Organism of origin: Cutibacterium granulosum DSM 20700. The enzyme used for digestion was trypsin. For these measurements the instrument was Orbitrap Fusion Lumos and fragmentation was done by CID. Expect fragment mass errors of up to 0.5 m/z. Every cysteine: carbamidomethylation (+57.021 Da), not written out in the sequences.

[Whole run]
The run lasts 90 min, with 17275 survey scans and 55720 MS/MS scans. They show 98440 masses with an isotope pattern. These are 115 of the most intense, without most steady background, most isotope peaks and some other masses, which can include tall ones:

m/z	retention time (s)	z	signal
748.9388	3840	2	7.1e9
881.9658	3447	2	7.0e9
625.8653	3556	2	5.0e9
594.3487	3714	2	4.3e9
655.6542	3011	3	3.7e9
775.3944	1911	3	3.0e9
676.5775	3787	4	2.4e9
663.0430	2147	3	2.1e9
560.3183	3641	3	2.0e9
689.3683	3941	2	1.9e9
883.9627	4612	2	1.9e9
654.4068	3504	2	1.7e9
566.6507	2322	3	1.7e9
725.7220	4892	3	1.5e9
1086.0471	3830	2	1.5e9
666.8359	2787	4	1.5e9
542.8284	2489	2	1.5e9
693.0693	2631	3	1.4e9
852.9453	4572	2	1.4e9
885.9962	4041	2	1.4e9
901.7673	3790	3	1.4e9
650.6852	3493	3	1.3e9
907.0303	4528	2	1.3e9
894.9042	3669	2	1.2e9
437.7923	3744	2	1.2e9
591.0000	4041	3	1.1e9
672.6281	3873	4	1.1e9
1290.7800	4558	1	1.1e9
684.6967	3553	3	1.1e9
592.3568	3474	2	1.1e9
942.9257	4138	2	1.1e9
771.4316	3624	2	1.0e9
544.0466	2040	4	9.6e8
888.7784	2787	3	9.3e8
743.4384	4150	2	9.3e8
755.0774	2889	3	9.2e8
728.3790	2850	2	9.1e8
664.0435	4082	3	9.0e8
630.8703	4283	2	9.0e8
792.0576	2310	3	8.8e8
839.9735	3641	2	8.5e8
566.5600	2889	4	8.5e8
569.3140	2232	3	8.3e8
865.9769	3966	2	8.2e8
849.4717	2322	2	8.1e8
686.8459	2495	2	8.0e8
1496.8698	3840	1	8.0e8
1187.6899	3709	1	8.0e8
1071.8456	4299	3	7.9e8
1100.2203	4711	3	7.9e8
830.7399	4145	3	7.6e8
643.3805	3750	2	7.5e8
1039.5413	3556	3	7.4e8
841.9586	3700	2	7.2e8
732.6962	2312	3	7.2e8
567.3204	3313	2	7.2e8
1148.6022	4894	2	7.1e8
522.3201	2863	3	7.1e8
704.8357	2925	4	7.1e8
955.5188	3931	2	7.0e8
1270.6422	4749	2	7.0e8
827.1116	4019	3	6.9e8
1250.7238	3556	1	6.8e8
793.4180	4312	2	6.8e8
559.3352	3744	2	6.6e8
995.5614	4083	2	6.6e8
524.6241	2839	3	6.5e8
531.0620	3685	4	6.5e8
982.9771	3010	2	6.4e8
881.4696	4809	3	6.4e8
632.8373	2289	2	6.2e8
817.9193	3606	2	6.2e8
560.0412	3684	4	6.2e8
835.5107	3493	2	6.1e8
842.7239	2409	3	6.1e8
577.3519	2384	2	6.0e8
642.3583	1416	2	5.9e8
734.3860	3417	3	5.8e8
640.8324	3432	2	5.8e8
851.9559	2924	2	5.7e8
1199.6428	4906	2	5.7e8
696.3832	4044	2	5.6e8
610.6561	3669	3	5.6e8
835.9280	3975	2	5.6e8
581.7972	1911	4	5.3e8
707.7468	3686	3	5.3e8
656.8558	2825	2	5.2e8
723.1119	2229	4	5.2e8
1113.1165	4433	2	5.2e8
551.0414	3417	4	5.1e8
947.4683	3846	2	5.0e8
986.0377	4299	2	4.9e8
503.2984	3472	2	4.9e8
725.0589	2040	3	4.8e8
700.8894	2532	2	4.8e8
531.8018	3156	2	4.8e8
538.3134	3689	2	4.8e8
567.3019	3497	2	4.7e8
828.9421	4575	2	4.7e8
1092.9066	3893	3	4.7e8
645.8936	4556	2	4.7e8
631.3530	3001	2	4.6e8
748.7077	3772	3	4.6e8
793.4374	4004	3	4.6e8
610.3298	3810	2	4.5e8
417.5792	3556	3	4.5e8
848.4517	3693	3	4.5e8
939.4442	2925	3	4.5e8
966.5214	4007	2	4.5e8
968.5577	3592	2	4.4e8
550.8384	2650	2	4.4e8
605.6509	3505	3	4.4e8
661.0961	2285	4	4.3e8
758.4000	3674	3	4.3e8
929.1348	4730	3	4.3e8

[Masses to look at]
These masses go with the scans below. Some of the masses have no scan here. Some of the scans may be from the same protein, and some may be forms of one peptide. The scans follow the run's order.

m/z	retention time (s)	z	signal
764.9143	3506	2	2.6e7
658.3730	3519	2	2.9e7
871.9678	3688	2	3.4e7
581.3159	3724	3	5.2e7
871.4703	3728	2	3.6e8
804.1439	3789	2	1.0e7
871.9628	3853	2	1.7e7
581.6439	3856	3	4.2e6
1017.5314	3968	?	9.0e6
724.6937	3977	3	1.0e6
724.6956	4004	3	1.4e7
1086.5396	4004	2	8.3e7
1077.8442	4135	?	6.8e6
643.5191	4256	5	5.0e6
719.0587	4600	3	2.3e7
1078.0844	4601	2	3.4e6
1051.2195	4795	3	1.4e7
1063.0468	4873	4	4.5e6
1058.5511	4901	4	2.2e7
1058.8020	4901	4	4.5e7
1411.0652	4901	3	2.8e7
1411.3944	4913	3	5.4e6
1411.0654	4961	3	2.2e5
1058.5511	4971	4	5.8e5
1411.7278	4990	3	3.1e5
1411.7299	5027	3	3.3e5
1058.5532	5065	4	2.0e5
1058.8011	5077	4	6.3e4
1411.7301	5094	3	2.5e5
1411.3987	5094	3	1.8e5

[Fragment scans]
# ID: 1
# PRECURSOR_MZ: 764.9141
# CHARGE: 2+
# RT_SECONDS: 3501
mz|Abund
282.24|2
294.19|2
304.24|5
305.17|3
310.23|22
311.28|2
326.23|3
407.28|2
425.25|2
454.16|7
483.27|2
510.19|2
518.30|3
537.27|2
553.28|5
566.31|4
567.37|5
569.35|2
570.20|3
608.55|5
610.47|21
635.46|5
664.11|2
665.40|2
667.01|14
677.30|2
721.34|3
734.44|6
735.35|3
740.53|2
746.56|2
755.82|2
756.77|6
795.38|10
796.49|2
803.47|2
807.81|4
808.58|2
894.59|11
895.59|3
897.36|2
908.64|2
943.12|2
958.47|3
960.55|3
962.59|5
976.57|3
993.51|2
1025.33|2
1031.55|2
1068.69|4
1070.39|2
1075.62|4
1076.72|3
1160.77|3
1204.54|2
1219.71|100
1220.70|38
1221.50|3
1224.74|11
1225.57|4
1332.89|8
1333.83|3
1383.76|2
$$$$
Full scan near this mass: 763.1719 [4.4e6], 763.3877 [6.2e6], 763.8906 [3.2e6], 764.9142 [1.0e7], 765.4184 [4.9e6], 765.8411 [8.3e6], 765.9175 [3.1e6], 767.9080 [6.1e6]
Peak labels:
mz,ion
294.19,y2+
454.16,y3+
553.28,y4+
795.38,y6+
894.59,y7+
993.51,y8+
1219.71,y10+
610.47,y10++
667.01,y11++
310.23,b3+
407.28,b4+
635.46,b6+
734.44,b7+
976.57,b9+
1075.62,b10+
518.30,b5-H2O+
958.47,b9-H2O+
282.24,a3+
735.35,b7+ isotope
796.49,y6+ isotope
895.59,y7+ isotope
1076.72,b10+ isotope
1220.70,y10+ isotope
Putative peptide: PVIPEVVNQVCFK
Confidence: 99%

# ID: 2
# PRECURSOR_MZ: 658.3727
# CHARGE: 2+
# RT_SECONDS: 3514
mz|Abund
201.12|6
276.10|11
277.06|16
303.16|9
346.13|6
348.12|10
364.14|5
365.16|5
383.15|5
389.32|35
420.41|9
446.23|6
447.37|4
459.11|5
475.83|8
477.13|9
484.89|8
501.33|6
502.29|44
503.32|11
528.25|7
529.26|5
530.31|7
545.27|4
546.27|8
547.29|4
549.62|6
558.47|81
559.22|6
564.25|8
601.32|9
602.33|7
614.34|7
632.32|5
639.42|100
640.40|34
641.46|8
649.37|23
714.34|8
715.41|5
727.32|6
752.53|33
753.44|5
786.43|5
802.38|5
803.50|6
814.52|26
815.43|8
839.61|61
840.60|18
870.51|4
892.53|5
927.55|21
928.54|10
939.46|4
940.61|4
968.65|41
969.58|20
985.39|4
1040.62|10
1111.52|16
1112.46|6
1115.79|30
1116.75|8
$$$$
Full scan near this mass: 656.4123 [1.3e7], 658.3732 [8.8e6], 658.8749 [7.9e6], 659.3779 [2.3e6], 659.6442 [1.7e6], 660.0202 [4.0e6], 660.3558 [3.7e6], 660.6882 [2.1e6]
Peak labels:
mz,ion
276.10,y2+
389.32,y3+
502.29,y4+
639.42,y5+
752.53,y6+
839.61,y7+
420.41,y7++
968.65,y8+
484.89,y8++
1115.79,y9+
558.47,y9++
201.12,b2+
348.12,b3+
564.25,b5+
814.52,b7+
927.55,b8+
1040.62,b9+
475.83,y8-H2O++
546.27,b5-H2O+
786.43,a7+
503.32,y4+ isotope
640.40,y5+ isotope
753.44,y6+ isotope
815.43,b7+ isotope
840.60,y7+ isotope
928.54,b8+ isotope
969.58,y8+ isotope
1116.75,y9+ isotope
Putative peptide: SLFESIHLLTR
Confidence: 99%

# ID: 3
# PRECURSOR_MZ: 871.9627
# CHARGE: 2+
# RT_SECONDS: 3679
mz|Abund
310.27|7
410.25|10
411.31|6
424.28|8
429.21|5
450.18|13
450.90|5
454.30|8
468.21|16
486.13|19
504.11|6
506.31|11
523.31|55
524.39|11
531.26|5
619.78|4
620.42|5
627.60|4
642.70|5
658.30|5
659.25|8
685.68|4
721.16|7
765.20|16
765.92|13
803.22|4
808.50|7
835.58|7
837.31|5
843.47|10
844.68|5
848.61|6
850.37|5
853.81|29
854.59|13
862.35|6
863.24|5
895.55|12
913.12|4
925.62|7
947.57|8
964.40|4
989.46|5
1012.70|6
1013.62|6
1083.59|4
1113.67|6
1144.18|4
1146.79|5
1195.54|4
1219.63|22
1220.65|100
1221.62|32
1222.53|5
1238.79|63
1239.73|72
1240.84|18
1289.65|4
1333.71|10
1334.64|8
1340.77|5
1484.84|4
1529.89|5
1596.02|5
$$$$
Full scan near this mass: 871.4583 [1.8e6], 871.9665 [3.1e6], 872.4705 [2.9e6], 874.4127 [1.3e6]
Peak labels:
mz,ion
454.30,y3+
895.55,y7+
1220.65,y10+
1333.71,y11+
1529.89,y13+
410.25,b4+
523.31,b5+
620.42,b6+
848.61,b8+
947.57,b9+
1289.65,b12+
506.31,b5-NH3+
524.39,b5+ isotope
1221.62,y10+ isotope
1334.64,y11+ isotope
Putative peptide: VNPVIPEVVN(+0.98)QVCFK
Confidence: 55%
Close rivals: VNPVIPEVVNQ(+0.98)VCFK (prob. 45%)
Positional isomers that this scan does not fully resolve.

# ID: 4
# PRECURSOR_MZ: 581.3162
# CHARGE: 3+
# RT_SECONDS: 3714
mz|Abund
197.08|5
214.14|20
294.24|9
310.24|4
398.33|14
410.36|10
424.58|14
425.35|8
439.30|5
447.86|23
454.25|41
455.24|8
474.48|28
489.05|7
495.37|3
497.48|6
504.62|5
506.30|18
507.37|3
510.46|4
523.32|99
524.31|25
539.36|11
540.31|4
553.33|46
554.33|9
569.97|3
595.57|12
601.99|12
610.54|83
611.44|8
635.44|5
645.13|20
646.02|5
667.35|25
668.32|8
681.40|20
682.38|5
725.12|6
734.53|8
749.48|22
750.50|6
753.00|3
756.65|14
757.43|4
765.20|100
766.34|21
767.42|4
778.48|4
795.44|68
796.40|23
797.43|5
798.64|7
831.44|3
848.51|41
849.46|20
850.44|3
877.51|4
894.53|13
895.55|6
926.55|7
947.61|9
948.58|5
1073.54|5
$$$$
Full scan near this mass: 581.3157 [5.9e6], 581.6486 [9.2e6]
Against scan 1, the neutral mass is about 213.11 Da heavier. The peaks in common include that scan's y2+, y3+, y4+, y6+, y7+, y10++ and y11++. Moved by the same mass: that scan's b3+ to 523.32 (b5+ here), b6+ to 848.51 (b8+ here), b7+ to 947.61 (b9+ here).
Peak labels:
mz,ion
294.24,y2+
454.25,y3+
553.33,y4+
681.40,y5+
795.44,y6+
398.33,y6++
894.53,y7+
447.86,y7++
497.48,y8++
610.54,y10++
667.35,y11++
765.20,y13++
214.14,b2+
410.36,b4+
523.32,b5+
749.48,b7+
848.51,b8+
947.61,b9+
474.48,b9++
595.57,b11++
645.13,b12++
725.12,b13++
798.64,b14++
778.48,y6-NH3+
877.51,y7-NH3+
506.30,b5-NH3+
495.37,a5+
455.24,y3+ isotope
507.37,b5-NH3+ isotope
524.31,b5+ isotope
554.33,y4+ isotope
682.38,y5+ isotope
750.50,b7+ isotope
796.40,y6+ isotope
849.46,b8+ isotope
895.55,y7+ isotope
948.58,b9+ isotope
Putative peptide: VNPVIPEVVNQVCFK
Confidence: 99%

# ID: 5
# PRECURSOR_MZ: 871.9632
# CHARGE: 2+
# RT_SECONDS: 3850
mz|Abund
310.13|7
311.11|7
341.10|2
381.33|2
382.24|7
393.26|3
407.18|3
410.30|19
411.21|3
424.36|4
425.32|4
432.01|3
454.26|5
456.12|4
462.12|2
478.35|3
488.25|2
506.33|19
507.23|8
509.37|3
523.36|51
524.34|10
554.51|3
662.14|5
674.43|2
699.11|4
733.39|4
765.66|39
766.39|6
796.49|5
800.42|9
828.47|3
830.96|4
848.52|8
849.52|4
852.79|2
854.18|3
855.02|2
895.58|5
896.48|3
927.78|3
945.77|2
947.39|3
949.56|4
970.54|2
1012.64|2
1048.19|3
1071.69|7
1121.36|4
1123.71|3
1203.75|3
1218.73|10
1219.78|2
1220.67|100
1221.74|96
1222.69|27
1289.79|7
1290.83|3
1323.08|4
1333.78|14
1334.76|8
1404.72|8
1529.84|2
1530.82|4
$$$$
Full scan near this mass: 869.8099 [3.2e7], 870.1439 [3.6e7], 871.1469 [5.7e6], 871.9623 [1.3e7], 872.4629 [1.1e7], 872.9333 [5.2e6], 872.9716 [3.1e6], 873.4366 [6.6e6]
Against scan 4, this peptide measures about 0.99 Da heavier. Shared peaks include scan 4's b4+, b5+, b8+, y3+ and y13++.
Peak labels:
mz,ion
454.26,y3+
796.49,y6+
895.58,y7+
1123.71,y9+
1220.67,y10+
1333.78,y11+
1529.84,y13+
765.66,y13++
410.30,b4+
523.36,b5+
848.52,b8+
1289.79,b12+
393.26,b4-NH3+
506.33,b5-NH3+
382.24,a4+
411.21,b4+ isotope
507.23,b5-NH3+ isotope
524.34,b5+ isotope
849.52,b8+ isotope
896.48,y7+ isotope
1221.74,y10+ isotope
1290.83,b12+ isotope
1334.76,y11+ isotope
Putative peptide: VNPVIPEVVN(+0.98)QVCFK
Confidence: 65%
Close rivals: VNPVIPEVVNQ(+0.98)VCFK (prob. 30%)
Positional isomers that this scan does not fully resolve.

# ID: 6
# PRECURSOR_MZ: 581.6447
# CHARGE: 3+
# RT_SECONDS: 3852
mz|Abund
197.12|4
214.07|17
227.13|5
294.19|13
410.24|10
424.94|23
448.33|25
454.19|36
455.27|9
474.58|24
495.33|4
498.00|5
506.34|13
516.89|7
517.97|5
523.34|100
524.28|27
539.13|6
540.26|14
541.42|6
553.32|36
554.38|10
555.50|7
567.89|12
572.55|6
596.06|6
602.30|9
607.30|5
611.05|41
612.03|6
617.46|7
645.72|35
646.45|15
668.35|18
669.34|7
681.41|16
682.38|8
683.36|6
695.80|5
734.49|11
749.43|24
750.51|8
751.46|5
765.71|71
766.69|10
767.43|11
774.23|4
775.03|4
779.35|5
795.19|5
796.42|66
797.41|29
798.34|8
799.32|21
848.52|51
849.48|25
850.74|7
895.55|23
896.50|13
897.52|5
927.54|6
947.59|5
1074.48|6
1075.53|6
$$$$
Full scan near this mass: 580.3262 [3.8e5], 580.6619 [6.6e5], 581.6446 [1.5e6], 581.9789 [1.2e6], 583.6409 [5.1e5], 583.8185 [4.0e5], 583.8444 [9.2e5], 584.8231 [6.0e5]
Relative to scan 4, this peptide measures about 0.99 Da heavier. The peaks in common include scan 4's b9+, b9++, b11++, y2+, y3+, y4+, y5+ and y7++.
Peak labels:
mz,ion
294.19,y2+
454.19,y3+
553.32,y4+
681.41,y5+
796.42,y6+
895.55,y7+
448.33,y7++
498.00,y8++
611.05,y10++
765.71,y13++
214.07,b2+
410.24,b4+
523.34,b5+
749.43,b7+
848.52,b8+
424.94,b8++
947.59,b9+
474.58,b9++
596.06,b11++
645.72,b12++
799.32,b14++
779.35,y6-NH3+
197.12,b2-NH3+
506.34,b5-NH3+
495.33,a5+
455.27,y3+ isotope
524.28,b5+ isotope
554.38,y4+ isotope
682.38,y5+ isotope
750.51,b7+ isotope
797.41,y6+ isotope
849.48,b8+ isotope
896.50,y7+ isotope
Putative peptide: VNPVIPEVVN(+0.98)QVCFK
Confidence: 70%
Close rivals: VNPVIPEVVNQ(+0.98)VCFK (prob. 30%)
Positional isomers that this scan does not fully resolve.

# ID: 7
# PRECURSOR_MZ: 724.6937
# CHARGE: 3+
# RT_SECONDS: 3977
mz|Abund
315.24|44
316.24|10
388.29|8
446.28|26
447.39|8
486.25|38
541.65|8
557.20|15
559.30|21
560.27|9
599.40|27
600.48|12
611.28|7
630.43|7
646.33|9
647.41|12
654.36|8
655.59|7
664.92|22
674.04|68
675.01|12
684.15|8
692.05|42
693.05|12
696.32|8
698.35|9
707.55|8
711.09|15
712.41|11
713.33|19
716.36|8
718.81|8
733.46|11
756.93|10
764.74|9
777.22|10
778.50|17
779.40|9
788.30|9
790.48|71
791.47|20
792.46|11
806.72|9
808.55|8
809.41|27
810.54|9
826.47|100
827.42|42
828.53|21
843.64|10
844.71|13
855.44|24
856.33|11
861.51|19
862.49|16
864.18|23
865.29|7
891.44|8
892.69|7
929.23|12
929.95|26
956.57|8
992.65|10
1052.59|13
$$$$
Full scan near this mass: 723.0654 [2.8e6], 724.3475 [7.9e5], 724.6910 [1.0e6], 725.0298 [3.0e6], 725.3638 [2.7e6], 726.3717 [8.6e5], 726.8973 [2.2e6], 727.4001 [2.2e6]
Peak labels:
mz,ion
315.24,y3+
446.28,y4+
559.30,y5+
646.33,y6+
733.46,y7+
790.48,y8+
861.51,y9+
674.04,y13++
486.25,b5+
599.40,b6+
713.33,b7+
826.47,b8+
1052.59,b10+
692.05,b13++
864.18,b17++
716.36,y7-NH3+
696.32,b7-NH3+
809.41,b8-NH3+
647.41,b12-H2O++
718.81,p-H2O+++
447.39,y4+ isotope
560.27,y5+ isotope
600.48,b6+ isotope
791.47,y8+ isotope
810.54,b8-NH3+ isotope
827.42,b8+ isotope
Putative peptide: AGLN(+0.98)EINLPEMQAGSSIMPAK
Confidence: 85%

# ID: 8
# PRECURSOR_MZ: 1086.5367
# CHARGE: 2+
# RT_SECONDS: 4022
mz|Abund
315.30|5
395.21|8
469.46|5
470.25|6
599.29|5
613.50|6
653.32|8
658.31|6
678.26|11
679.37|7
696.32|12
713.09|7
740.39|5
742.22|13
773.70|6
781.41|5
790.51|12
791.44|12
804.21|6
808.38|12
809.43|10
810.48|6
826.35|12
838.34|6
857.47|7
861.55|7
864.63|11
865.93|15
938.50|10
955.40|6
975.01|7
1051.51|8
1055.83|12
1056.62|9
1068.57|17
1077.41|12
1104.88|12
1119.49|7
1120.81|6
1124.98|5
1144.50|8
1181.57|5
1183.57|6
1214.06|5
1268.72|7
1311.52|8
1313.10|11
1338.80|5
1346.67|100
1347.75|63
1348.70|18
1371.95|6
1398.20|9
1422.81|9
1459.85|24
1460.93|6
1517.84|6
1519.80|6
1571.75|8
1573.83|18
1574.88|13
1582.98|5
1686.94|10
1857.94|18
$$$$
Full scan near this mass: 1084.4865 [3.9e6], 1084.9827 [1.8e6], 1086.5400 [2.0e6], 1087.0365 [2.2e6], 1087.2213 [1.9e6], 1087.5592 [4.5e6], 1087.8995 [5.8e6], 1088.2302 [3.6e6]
The same neutral mass as scan 7, in a different charge state. Shared peaks include that scan's b6+, b8+, y3+, y8+ and y9+.
Peak labels:
mz,ion
315.30,y3+
790.51,y8+
861.55,y9+
1346.67,y13+
1459.85,y14+
1573.83,y15+
1686.94,y16+
1051.51,y20++
599.29,b6+
826.35,b8+
1183.57,b11+
1857.94,b18+
696.32,b7-NH3+
808.38,b8-H2O+
1422.81,b14-NH3+
1077.41,p-H2O++
1347.75,y13+ isotope
1460.93,y14+ isotope
1574.88,y15+ isotope
Putative peptide: AGLN(+0.98)EINLPEMQAGSSIMPAK
Confidence: 90%

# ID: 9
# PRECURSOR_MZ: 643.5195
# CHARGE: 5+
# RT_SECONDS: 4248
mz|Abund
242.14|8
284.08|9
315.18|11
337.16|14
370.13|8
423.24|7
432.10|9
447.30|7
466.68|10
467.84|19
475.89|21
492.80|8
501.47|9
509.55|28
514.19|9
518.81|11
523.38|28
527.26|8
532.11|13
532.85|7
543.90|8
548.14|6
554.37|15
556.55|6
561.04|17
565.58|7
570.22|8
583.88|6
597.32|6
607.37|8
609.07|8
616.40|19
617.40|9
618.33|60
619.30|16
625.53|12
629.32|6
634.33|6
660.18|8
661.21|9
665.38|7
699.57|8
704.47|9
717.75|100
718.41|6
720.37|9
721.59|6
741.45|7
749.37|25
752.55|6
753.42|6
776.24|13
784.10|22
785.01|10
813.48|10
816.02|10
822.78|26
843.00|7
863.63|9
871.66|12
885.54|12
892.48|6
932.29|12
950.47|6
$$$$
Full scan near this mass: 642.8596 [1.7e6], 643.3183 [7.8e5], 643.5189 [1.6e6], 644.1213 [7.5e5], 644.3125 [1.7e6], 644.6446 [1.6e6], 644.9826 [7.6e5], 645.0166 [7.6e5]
Peak labels:
mz,ion
616.40,y6+
752.55,y14++
618.33,b5+
749.37,b6+
950.47,b8+
475.89,b8++
561.04,b10++
432.10,b3+ or b7++
532.11,y10++ or b9++
717.75,y20+++ or b13++
617.40,y6+ isotope
619.30,b5+ isotope
Putative peptide: CRDSVMNSIGIVTYLNDVIGHHN(+0.98)GDLVGR as its M+1 isotope
Confidence: 65%
Close rivals: CRDSVMNSIGIVTYLN(+0.98)DVIGHHNGDLVGR as its M+1 isotope (prob. 10%)

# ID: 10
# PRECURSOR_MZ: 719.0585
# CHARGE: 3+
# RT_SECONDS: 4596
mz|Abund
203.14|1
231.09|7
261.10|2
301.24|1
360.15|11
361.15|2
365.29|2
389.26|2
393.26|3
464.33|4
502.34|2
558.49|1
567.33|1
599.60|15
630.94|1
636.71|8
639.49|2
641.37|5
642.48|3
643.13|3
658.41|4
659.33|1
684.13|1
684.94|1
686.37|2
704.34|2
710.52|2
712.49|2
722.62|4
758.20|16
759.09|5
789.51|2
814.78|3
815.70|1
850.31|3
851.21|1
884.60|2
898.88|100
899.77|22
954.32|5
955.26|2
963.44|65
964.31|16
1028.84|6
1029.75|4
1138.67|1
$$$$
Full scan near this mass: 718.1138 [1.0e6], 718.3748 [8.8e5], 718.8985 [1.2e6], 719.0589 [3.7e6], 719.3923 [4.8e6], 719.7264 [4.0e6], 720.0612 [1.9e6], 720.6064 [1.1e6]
Peak labels:
mz,ion
389.26,y3+
658.41,y11++
722.62,y12++
758.20,y13++
814.78,y14++
850.31,y15++
898.88,y16++
599.60,y16+++
963.44,y17++
1028.84,y18++
231.09,b2+
360.15,b3+
641.37,b6+
464.33,b9++
636.71,y17-H2O+++ or y17-NH3+++
361.15,b3+ isotope
Putative peptide: VMEPALAQSLFESIHLLTR
Confidence: 99%

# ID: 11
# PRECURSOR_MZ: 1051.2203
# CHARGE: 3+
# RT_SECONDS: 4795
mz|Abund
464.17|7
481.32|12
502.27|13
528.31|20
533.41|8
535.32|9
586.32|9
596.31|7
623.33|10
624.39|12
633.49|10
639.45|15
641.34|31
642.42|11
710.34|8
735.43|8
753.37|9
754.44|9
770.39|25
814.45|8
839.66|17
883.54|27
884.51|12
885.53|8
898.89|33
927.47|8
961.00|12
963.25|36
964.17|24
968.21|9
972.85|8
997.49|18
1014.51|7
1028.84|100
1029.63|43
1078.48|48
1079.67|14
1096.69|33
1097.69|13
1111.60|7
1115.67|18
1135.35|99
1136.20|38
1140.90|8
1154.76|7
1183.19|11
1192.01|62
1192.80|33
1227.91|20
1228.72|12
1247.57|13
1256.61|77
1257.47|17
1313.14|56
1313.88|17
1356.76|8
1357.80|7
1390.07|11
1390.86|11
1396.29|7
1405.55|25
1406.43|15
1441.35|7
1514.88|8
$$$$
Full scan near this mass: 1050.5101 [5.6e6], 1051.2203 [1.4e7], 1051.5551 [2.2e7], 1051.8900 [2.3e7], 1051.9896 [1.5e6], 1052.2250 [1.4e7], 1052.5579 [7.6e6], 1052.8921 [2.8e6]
Compared with scan 10, the neutral mass is about 996.49 Da heavier. Shared peaks include scan 10's y14++, y16++, y17++ and y18++. Shifted by that mass, divided by the ion's charge: that scan's b3+ to 1356.76 (b13+ here), y13++ to 1256.61 (y22++ here).
Peak labels:
mz,ion
502.27,y4+
639.45,y5+
839.66,y7+
1115.67,y9+
1228.72,y10+
1514.88,y13+
814.45,y14++
898.89,y16++
963.25,y17++
1028.84,y18++
1078.48,y19++
1135.35,y20++
1192.01,y21++
1256.61,y22++
1313.14,y23++
1405.55,y25++
961.00,y26+++
528.31,b6+
641.34,b7+
770.39,b8+
883.54,b9+
997.49,b10+
1096.69,b11+
1356.76,b13+
735.43,y6-NH3+
1396.29,y25-H2O++
623.33,b7-H2O+
624.39,b7-NH3+
753.37,b8-NH3+
642.42,b7+ isotope
884.51,b9+ isotope
1357.80,b13+ isotope
Putative peptide: AAEAGQLELNVMEPALAQSLFESIHLLTR
Confidence: 99%

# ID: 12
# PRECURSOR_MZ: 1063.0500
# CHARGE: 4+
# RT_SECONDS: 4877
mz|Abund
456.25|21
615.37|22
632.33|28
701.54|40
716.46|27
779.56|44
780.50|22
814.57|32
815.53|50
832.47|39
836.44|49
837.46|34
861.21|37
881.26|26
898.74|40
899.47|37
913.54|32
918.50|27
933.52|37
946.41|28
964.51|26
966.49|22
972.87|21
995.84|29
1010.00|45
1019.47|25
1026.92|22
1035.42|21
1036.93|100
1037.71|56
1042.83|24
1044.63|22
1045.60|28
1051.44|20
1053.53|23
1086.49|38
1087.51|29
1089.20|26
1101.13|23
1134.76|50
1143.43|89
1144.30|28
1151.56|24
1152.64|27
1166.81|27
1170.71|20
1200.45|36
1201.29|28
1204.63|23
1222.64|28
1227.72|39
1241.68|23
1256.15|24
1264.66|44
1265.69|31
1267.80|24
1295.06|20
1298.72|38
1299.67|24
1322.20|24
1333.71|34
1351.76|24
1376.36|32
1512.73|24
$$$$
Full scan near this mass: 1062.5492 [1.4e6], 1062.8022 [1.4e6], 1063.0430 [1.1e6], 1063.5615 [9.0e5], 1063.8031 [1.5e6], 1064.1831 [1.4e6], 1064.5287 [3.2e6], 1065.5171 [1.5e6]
Peak labels:
mz,ion
898.74,y16++
1086.49,y19++
1143.43,y20++
1200.45,y21++
1264.66,y22++
881.26,y23+++
632.33,b6+
832.47,b8+
933.52,b9+
1151.56,b11+
1222.64,b12+
1351.76,b13+
1089.20,b21++
1204.63,b12-H2O+
1333.71,b13-H2O+
Putative peptide: VFGNDVTVTFAAEAGQLELN(+0.98)VM(+15.99)EPALAQSLFESIHLLTR as its M+1 isotope
Confidence: 60%
Close rivals: VFGNDVTVTFAAEAGQLELNVM(+15.99)EPALAQ(+0.98)SLFESIHLLTR as its M+1 isotope (prob. 15%); VFGNDVTVTFAAEAGQLELNVM(+15.99)EPALAQSLFESIHLLTR as its M+2 isotope (prob. 10%)
The 1 Da shift has two readings: isotope or deamidation.

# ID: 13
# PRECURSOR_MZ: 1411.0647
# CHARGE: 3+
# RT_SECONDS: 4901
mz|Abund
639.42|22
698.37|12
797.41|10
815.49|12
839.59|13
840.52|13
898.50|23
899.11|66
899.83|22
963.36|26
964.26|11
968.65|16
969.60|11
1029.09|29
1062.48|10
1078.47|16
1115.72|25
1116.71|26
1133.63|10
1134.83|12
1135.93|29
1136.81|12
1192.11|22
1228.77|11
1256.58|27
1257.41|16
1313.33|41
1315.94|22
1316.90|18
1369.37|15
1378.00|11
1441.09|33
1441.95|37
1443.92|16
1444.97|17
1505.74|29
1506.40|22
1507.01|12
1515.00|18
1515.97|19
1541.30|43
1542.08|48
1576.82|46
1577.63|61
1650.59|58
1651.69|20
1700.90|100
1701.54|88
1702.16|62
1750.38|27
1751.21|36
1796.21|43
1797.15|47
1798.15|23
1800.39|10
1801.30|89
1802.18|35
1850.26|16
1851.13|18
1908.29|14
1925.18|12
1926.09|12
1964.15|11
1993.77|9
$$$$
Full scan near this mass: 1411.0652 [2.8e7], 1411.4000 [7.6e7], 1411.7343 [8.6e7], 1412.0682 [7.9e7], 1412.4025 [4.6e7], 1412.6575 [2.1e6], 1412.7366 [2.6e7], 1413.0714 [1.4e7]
Compared with scan 11, this peptide measures about 1079.53 Da heavier. Shared peaks include scan 11's y9+, y10+, y13+, y16++, y17++, y19++, y21++ and y22++.
Peak labels:
mz,ion
639.42,y5+
839.59,y7+
968.65,y8+
1115.72,y9+
1228.77,y10+
1315.94,y11+
1443.92,y12+
1515.00,y13+
1796.21,y16+
898.50,y16++
1925.18,y17+
963.36,y17++
1078.47,y19++
1192.11,y21++
1256.58,y22++
1441.09,y26++
1505.74,y27++
1541.30,y28++
1576.82,y29++
1750.38,y32++
1800.39,y33++
1850.26,y34++
815.49,b8-NH3+
1062.48,b10-H2O+
1133.63,b11-H2O+
969.60,y8+ isotope
1316.90,y11+ isotope
1444.97,y12+ isotope
1515.97,y13+ isotope
1926.09,y17+ isotope
Putative peptide: VFGNDVTVTFAAEAGQLELNVMEPALAQSLFESIHLLTR
Confidence: 99%

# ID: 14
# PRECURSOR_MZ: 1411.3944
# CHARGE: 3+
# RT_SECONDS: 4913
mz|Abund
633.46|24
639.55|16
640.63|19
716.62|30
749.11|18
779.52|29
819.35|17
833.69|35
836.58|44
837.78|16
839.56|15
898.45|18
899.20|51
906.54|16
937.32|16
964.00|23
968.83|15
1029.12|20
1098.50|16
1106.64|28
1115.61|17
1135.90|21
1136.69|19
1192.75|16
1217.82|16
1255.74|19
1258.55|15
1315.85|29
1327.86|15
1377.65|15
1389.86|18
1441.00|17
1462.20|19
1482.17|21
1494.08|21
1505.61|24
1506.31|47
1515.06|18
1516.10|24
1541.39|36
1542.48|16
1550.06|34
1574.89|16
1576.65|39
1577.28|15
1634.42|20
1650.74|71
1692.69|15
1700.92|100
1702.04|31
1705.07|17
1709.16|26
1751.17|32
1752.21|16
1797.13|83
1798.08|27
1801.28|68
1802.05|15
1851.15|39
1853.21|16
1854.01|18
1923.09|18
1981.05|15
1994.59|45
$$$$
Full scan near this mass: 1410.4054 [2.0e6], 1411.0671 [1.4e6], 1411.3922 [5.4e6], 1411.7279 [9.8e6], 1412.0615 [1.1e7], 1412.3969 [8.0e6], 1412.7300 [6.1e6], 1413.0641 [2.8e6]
Against scan 13, this peptide measures about 0.99 Da heavier. Shared peaks include that scan's y5+, y7+, y8+, y9+, y11+, y28++ and y29++.
Peak labels:
mz,ion
639.55,y5+
839.56,y7+
968.83,y8+
1115.61,y9+
1315.85,y11+
1516.10,y13+
1797.13,y16+
899.20,y16++
1029.12,y18++
1135.90,y20++
1377.65,y24++
1541.39,y28++
1576.65,y29++
1650.74,y30++
1700.92,y31++
1801.28,y33++
1494.08,b29-H2O++
1798.08,y16+ isotope
Putative peptide: VFGNDVTVTFAAEAGQLELNVMEPALAQ(+0.98)SLFESIHLLTR
Confidence: 80%

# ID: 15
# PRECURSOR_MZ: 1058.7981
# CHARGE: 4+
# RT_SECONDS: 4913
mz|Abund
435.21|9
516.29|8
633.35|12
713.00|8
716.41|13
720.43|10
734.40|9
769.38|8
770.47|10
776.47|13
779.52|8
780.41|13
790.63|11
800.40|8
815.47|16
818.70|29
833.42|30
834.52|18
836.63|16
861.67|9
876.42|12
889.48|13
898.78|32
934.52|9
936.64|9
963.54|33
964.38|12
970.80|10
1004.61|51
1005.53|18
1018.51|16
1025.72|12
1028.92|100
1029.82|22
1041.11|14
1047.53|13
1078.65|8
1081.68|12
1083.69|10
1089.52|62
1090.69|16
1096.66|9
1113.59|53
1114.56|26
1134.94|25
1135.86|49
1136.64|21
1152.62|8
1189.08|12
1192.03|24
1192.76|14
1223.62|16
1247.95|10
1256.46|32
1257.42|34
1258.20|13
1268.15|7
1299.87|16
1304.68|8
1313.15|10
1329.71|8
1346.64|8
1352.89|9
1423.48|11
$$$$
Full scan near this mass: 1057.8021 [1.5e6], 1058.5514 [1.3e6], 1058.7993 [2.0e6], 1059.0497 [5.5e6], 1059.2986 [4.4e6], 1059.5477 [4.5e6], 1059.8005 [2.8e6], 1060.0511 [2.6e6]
Relative to scan 13, the neutral mass is about 0.99 Da heavier. Recurring here: scan 13's y16++, y21++ and y22++.
Peak labels:
mz,ion
898.78,y16++
1028.92,y18++
1192.03,y21++
1256.46,y22++
1313.15,y23++
633.35,b6+
734.40,b7+
833.42,b8+
934.52,b9+
1081.68,b10+
1152.62,b11+
1223.62,b12+
1423.48,b14+
1089.52,b21++
516.29,b5-H2O+
716.41,b7-H2O+
815.47,b8-H2O+
834.52,b8+ isotope
Putative peptide: VFGN(+0.98)DVTVTFAAEAGQLELNVMEPALAQSLFESIHLLTR
Confidence: 80%

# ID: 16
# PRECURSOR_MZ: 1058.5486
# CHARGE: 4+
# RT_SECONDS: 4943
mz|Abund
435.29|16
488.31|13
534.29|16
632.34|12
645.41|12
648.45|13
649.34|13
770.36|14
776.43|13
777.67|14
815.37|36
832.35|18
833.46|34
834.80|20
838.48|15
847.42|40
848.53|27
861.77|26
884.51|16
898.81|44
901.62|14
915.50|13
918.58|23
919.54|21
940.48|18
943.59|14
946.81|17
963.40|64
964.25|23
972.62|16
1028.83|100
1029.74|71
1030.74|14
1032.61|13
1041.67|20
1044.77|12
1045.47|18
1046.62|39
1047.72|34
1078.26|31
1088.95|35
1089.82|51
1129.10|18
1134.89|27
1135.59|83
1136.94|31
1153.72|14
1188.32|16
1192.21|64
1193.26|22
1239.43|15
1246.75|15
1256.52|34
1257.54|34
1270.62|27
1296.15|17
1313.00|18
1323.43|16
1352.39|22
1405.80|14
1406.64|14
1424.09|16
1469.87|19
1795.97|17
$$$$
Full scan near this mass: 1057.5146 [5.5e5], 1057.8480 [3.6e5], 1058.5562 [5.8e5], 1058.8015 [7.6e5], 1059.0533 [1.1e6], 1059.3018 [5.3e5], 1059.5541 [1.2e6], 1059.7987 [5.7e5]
The same neutral mass as scan 13, in a different charge state. Shared peaks include scan 13's y16+, y16++, y17++, y19++ and y22++.
Peak labels:
mz,ion
1795.97,y16+
898.81,y16++
963.40,y17++
1028.83,y18++
1078.26,y19++
1135.59,y20++
1256.52,y22++
1313.00,y23++
632.34,b6+
832.35,b8+
1088.95,b21++
815.37,b8-NH3+
915.50,b9-H2O+
Putative peptide: VFGNDVTVTFAAEAGQLELNVMEPALAQSLFESIHLLTR
Confidence: 90%

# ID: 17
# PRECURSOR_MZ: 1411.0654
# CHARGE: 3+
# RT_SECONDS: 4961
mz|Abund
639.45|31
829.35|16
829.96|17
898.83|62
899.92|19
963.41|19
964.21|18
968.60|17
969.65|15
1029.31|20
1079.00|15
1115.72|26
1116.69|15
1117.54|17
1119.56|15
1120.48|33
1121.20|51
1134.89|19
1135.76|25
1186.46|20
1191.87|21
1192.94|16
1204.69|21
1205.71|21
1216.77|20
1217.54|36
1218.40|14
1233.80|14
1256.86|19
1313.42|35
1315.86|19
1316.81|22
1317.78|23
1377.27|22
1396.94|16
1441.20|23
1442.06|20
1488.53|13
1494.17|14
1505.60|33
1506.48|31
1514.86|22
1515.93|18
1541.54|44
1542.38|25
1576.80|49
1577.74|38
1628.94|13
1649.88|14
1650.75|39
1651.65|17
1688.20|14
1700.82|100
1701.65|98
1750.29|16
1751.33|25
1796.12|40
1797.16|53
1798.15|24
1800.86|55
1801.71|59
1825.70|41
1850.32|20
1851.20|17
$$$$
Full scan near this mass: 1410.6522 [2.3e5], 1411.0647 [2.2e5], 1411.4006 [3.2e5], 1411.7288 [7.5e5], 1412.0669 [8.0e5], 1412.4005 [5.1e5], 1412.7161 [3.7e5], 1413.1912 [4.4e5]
The same precursor as scan 13. Shared peaks include that scan's y17++, y21++, y26++, y27++, y29++, y32++, y33++ and y34++.
Peak labels:
mz,ion
639.45,y5+
968.60,y8+
1115.72,y9+
1315.86,y11+
1514.86,y13+
1796.12,y16+
898.83,y16++
963.41,y17++
1191.87,y21++
1441.20,y26++
1505.60,y27++
1576.80,y29++
1649.88,y30++
1700.82,y31++
1750.29,y32++
1800.86,y33++
1850.32,y34++
1233.80,y34+++
1797.16,b34++
1204.69,b12-H2O+
1205.71,b12-NH3+
1688.20,b32-H2O++
1116.69,y9+ isotope
1515.93,y13+ isotope
Putative peptide: VFGNDVTVTFAAEAGQLELNVMEPALAQSLFESIHLLTR
Confidence: 90%

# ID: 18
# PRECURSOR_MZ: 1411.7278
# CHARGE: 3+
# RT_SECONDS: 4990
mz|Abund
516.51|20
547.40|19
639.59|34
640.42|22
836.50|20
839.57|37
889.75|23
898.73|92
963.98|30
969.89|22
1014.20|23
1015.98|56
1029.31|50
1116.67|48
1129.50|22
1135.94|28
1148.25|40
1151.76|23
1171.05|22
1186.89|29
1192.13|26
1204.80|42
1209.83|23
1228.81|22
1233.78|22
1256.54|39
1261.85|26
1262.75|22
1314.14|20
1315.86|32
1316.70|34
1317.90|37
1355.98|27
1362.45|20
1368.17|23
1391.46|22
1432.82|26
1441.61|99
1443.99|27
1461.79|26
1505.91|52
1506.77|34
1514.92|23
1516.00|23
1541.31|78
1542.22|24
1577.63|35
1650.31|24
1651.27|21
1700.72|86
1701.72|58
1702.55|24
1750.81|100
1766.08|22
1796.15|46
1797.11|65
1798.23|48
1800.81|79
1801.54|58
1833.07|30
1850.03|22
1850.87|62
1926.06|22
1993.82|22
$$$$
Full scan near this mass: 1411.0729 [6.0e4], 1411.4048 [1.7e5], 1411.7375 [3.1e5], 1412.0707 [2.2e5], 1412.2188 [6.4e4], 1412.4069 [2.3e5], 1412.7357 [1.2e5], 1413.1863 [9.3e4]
Peak labels:
mz,ion
639.59,y5+
839.57,y7+
1228.81,y10+
1315.86,y11+
1797.11,y16+
1926.06,y17+
1029.31,y18++
1135.94,y20++
1192.13,y21++
1256.54,y22++
1441.61,y26++
1505.91,y27++
1541.31,y28++
1650.31,y30++
1700.72,y31++
1750.81,y32++
1800.81,y33++
1850.87,y34++
1993.82,y37++
1151.76,b11+
1850.03,b18+
1461.79,b15-H2O+
1209.83,b23-H2O++
1798.23,y16+ isotope
Putative peptide: VFGNDVTVTFAAEAGQLELNVMEPALAQ(+0.98)SLFESIHLLTR as its M+1 isotope
Confidence: 85%

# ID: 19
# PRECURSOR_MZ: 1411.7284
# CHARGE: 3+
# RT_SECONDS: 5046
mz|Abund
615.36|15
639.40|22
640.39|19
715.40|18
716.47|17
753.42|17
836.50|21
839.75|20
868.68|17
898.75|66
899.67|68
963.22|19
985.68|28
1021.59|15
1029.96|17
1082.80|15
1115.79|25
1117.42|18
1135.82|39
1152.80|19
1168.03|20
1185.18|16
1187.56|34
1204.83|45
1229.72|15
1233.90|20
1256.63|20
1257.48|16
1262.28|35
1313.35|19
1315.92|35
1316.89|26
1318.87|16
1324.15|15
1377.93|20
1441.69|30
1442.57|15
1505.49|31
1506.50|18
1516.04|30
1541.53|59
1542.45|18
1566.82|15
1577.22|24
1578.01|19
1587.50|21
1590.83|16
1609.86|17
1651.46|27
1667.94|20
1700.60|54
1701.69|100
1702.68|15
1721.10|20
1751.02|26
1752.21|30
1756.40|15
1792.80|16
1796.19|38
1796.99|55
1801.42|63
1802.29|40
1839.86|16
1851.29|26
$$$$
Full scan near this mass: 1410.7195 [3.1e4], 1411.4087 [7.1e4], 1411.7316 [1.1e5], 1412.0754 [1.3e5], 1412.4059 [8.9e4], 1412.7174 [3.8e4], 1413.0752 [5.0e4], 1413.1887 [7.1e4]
Peak labels:
mz,ion
639.40,y5+
839.75,y7+
1115.79,y9+
1315.92,y11+
1516.04,y13+
1796.99,y16+
1135.82,y20++
1256.63,y22++
1313.35,y23++
1377.93,y24++
1701.69,y31++
1751.02,y32++
1168.03,y32+++
1801.42,y33++
1851.29,y34++
1792.80,y33-H2O++
715.40,b7-H2O+
1204.83,b12-H2O+
1590.83,b16-H2O+
1316.89,y11+ isotope
Putative peptide: VFGNDVTVTFAAEAGQ(+0.98)LELNVMEPALAQ(+0.98)SLFESIHLLTR
Confidence: 40%
Close rivals: VFGNDVTVTFAAEAGQ(+0.98)LELN(+0.98)VMEPALAQSLFESIHLLTR (prob. 25%); VFGNDVTVTFAAEAGQLELN(+0.98)VMEPALAQ(+0.98)SLFESIHLLTR (prob. 15%); VFGNDVTVTFAAEAGQLELNVMEPALAQ(+0.98)SLFESIHLLTR as its M+1 isotope (prob. 15%)

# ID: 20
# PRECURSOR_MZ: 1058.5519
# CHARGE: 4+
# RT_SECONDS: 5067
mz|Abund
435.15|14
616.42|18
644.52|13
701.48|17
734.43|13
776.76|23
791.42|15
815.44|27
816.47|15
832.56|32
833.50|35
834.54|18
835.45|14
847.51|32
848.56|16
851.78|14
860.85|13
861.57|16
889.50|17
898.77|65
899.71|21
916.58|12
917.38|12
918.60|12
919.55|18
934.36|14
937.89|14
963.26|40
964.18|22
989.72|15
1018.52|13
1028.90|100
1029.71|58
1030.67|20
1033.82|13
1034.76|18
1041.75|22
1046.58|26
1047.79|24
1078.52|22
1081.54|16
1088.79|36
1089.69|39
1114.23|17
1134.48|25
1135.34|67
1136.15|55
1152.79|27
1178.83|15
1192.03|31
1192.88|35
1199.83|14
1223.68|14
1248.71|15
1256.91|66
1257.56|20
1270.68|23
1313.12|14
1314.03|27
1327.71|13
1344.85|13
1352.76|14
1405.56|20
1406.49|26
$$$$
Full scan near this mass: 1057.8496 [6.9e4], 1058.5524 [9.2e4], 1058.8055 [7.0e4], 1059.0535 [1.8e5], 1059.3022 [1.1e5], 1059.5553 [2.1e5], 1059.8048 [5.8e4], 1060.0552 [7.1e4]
The same neutral mass as scan 17, at another charge, but 2 min later. Recurring here: scan 17's y16++, y17++ and y21++.
Peak labels:
mz,ion
898.77,y16++
963.26,y17++
1028.90,y18++
1078.52,y19++
1135.34,y20++
1192.03,y21++
1313.12,y23++
832.56,b8+
1088.79,b21++
734.43,y6-H2O+
815.44,b8-NH3+
1405.56,y25++ or b14-NH3+
816.47,b8-NH3+ isotope
Putative peptide: VFGNDVTVTFAAEAGQLELNVMEPALAQSLFESIHLLTR
Confidence: 90%

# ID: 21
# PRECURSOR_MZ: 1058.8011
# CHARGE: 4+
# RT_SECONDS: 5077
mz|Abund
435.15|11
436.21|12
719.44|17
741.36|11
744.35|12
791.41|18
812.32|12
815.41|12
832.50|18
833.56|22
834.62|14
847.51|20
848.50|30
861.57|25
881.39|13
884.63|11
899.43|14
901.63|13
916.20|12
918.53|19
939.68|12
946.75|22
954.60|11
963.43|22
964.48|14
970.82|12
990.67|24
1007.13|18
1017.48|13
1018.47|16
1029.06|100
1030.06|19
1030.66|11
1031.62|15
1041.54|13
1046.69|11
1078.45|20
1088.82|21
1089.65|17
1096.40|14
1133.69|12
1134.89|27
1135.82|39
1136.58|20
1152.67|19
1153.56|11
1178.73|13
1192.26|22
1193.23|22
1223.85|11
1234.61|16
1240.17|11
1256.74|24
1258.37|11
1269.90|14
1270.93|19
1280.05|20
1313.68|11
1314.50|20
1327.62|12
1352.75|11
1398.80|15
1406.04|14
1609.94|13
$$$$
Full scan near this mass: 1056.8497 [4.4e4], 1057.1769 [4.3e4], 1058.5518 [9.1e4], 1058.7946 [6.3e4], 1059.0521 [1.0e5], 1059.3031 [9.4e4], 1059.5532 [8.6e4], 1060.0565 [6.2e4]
Peak labels:
mz,ion
1029.06,y18++
1078.45,y19++
1135.82,y20++
1192.26,y21++
1256.74,y22++
1313.68,y23++
1406.04,y25++
832.50,b8+
1088.82,b21++
815.41,b8-NH3+ or y14++
Putative peptide: VFGNDVTVTFAAEAGQLELNVMEPALAQ(+0.98)SLFESIHLLTR
Confidence: 35%

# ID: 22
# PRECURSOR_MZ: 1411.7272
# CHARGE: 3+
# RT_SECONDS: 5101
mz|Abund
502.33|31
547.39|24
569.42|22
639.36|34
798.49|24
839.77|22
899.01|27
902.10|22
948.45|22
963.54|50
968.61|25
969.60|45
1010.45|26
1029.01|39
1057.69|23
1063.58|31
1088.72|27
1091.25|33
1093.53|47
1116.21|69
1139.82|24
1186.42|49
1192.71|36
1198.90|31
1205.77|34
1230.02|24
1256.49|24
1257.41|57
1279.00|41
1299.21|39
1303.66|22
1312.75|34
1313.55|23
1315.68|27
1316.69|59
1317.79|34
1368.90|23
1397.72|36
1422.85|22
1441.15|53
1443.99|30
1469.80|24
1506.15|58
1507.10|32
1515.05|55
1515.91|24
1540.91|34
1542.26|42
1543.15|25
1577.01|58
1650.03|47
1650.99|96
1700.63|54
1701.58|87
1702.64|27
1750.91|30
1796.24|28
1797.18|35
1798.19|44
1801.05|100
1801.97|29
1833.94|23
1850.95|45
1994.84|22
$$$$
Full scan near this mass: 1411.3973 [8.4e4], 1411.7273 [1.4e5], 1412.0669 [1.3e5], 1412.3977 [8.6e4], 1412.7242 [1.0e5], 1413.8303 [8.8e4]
Relative to scan 20, the neutral mass is about 1.98 Da heavier. Shared peaks include scan 20's y16++, y17++ and y18++.
Peak labels:
mz,ion
502.33,y4+
639.36,y5+
968.61,y8+
1315.68,y11+
1797.18,y16+
899.01,y16++
963.54,y17++
1029.01,y18++
1192.71,y21++
1257.41,y22++
1506.15,y27++
1542.26,y28++
1650.99,y30++
1701.58,y31++
1750.91,y32++
1850.95,y34++
1422.85,b14+
1798.19,b34++
1368.90,y24-H2O++
Putative peptide: VFGNDVTVTFAAEAGQLELN(+0.98)VMEPALAQ(+0.98)SLFESIHLLTR
Confidence: 60%
Close rivals: VFGNDVTVTFAAEAGQLELNVMEPALAQ(+0.98)SLFESIHLLTR as its M+1 isotope (prob. 30%)
The 1 Da shift has two readings: isotope or deamidation.

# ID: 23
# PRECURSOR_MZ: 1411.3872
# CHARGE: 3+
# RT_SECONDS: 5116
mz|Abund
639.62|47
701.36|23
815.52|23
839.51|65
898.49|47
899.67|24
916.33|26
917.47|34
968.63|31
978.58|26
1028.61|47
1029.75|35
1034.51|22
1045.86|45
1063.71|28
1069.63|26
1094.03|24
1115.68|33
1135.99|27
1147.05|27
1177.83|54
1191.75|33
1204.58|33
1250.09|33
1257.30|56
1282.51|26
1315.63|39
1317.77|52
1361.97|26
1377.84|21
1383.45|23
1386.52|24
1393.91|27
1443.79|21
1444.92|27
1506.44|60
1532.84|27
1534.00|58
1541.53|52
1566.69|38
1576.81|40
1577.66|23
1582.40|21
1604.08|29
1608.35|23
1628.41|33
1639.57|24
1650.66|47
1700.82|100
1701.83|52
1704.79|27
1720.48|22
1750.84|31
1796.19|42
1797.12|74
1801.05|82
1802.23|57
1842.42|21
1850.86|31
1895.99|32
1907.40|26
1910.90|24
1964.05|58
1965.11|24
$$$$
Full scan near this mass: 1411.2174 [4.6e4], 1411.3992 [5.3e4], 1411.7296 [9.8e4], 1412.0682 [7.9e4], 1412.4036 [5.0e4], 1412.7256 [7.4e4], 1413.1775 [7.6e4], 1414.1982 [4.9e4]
Compared with scan 17, this peptide measures about 0.97 Da heavier. Shared peaks include that scan's y8+, y9+, y11+, y16+, y21++, y29++, y31++ and y33++.
Peak labels:
mz,ion
639.62,y5+
839.51,y7+
968.63,y8+
1115.68,y9+
1315.63,y11+
1443.79,y12+
1796.19,y16+
1191.75,y21++
1541.53,y28++
1576.81,y29++
1650.66,y30++
1700.82,y31++
1750.84,y32++
1801.05,y33++
1964.05,b19+
815.52,b8-NH3+
1063.71,b10-NH3+
1704.79,b17-NH3+
1386.52,b27-H2O++
1850.86,b18+ or y34++
Putative peptide: VFGNDVTVTFAAEAGQ(+0.98)LELNVMEPALAQSLFESIHLLTR
Confidence: 60%
Close rivals: VFGNDVTVTFAAEAGQLELN(+0.98)VMEPALAQSLFESIHLLTR (prob. 25%)
Positional isomers that this scan does not fully resolve.

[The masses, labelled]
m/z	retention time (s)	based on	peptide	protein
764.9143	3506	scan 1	PVIPEVVNQVCFK	aspA
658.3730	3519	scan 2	SLFESIHLLTR	aspA
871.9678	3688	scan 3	VNPVIPEVVN(+0.98)QVCFK (site uncertain)	aspA
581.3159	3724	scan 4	VNPVIPEVVNQVCFK	aspA
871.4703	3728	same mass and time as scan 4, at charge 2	VNPVIPEVVNQVCFK	aspA
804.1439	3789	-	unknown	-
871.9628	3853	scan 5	VNPVIPEVVN(+0.98)QVCFK (site uncertain)	aspA
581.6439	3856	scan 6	VNPVIPEVVN(+0.98)QVCFK (site uncertain)	aspA
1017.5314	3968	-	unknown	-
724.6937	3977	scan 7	AGLN(+0.98)EINLPEMQAGSSIMPAK	aspA
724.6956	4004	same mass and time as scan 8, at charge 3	AGLN(+0.98)EINLPEMQAGSSIMPAK	aspA
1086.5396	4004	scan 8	AGLN(+0.98)EINLPEMQAGSSIMPAK	aspA
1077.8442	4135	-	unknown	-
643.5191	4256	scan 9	CRDSVMNSIGIVTYLNDVIGHHN(+0.98)GDLVGR as its M+1 isotope (uncertain)	aspA, if the peptide is right
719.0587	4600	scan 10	VMEPALAQSLFESIHLLTR	aspA
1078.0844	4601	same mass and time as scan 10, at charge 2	VMEPALAQSLFESIHLLTR	aspA
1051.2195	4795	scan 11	AAEAGQLELNVMEPALAQSLFESIHLLTR	aspA
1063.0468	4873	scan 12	VFGNDVTVTFAAEAGQLELN(+0.98)VM(+15.99)EPALAQSLFESIHLLTR as its M+1 isotope (uncertain)	aspA
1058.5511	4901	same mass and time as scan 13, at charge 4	VFGNDVTVTFAAEAGQLELNVMEPALAQSLFESIHLLTR	aspA
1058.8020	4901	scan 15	VFGN(+0.98)DVTVTFAAEAGQLELNVMEPALAQSLFESIHLLTR (uncertain)	aspA, if the peptide is right
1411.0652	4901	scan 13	VFGNDVTVTFAAEAGQLELNVMEPALAQSLFESIHLLTR	aspA
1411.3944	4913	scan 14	VFGNDVTVTFAAEAGQLELNVMEPALAQ(+0.98)SLFESIHLLTR (uncertain)	aspA, if the peptide is right
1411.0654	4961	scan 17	VFGNDVTVTFAAEAGQLELNVMEPALAQSLFESIHLLTR	aspA
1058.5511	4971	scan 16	VFGNDVTVTFAAEAGQLELNVMEPALAQSLFESIHLLTR	aspA
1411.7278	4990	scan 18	VFGNDVTVTFAAEAGQLELNVMEPALAQ(+0.98)SLFESIHLLTR as its M+1 isotope	aspA
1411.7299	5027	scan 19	VFGNDVTVTFAAEAGQ(+0.98)LELNVMEPALAQ(+0.98)SLFESIHLLTR (modification uncertain)	aspA
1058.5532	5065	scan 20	VFGNDVTVTFAAEAGQLELNVMEPALAQSLFESIHLLTR	aspA
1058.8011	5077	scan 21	VFGNDVTVTFAAEAGQLELNVMEPALAQ(+0.98)SLFESIHLLTR (only a guess)	aspA, if the peptide is right
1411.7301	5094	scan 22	VFGNDVTVTFAAEAGQLELN(+0.98)VMEPALAQ(+0.98)SLFESIHLLTR (uncertain)	aspA
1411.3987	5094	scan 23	VFGNDVTVTFAAEAGQ(+0.98)LELNVMEPALAQSLFESIHLLTR (site uncertain)	aspA

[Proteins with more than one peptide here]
- Scans 1, 2, 3, 4, 5, 6, 7, 8, 10, 11, 12, 13, 16, 17, 18, 19, 20, 22 and 23: 7 peptides of Aspartate ammonia-lyase (aspA, U1EXG3). These scans cover residues 218-292 of its 407 residues. Scans 9, 14, 15 and 21 may belong here too.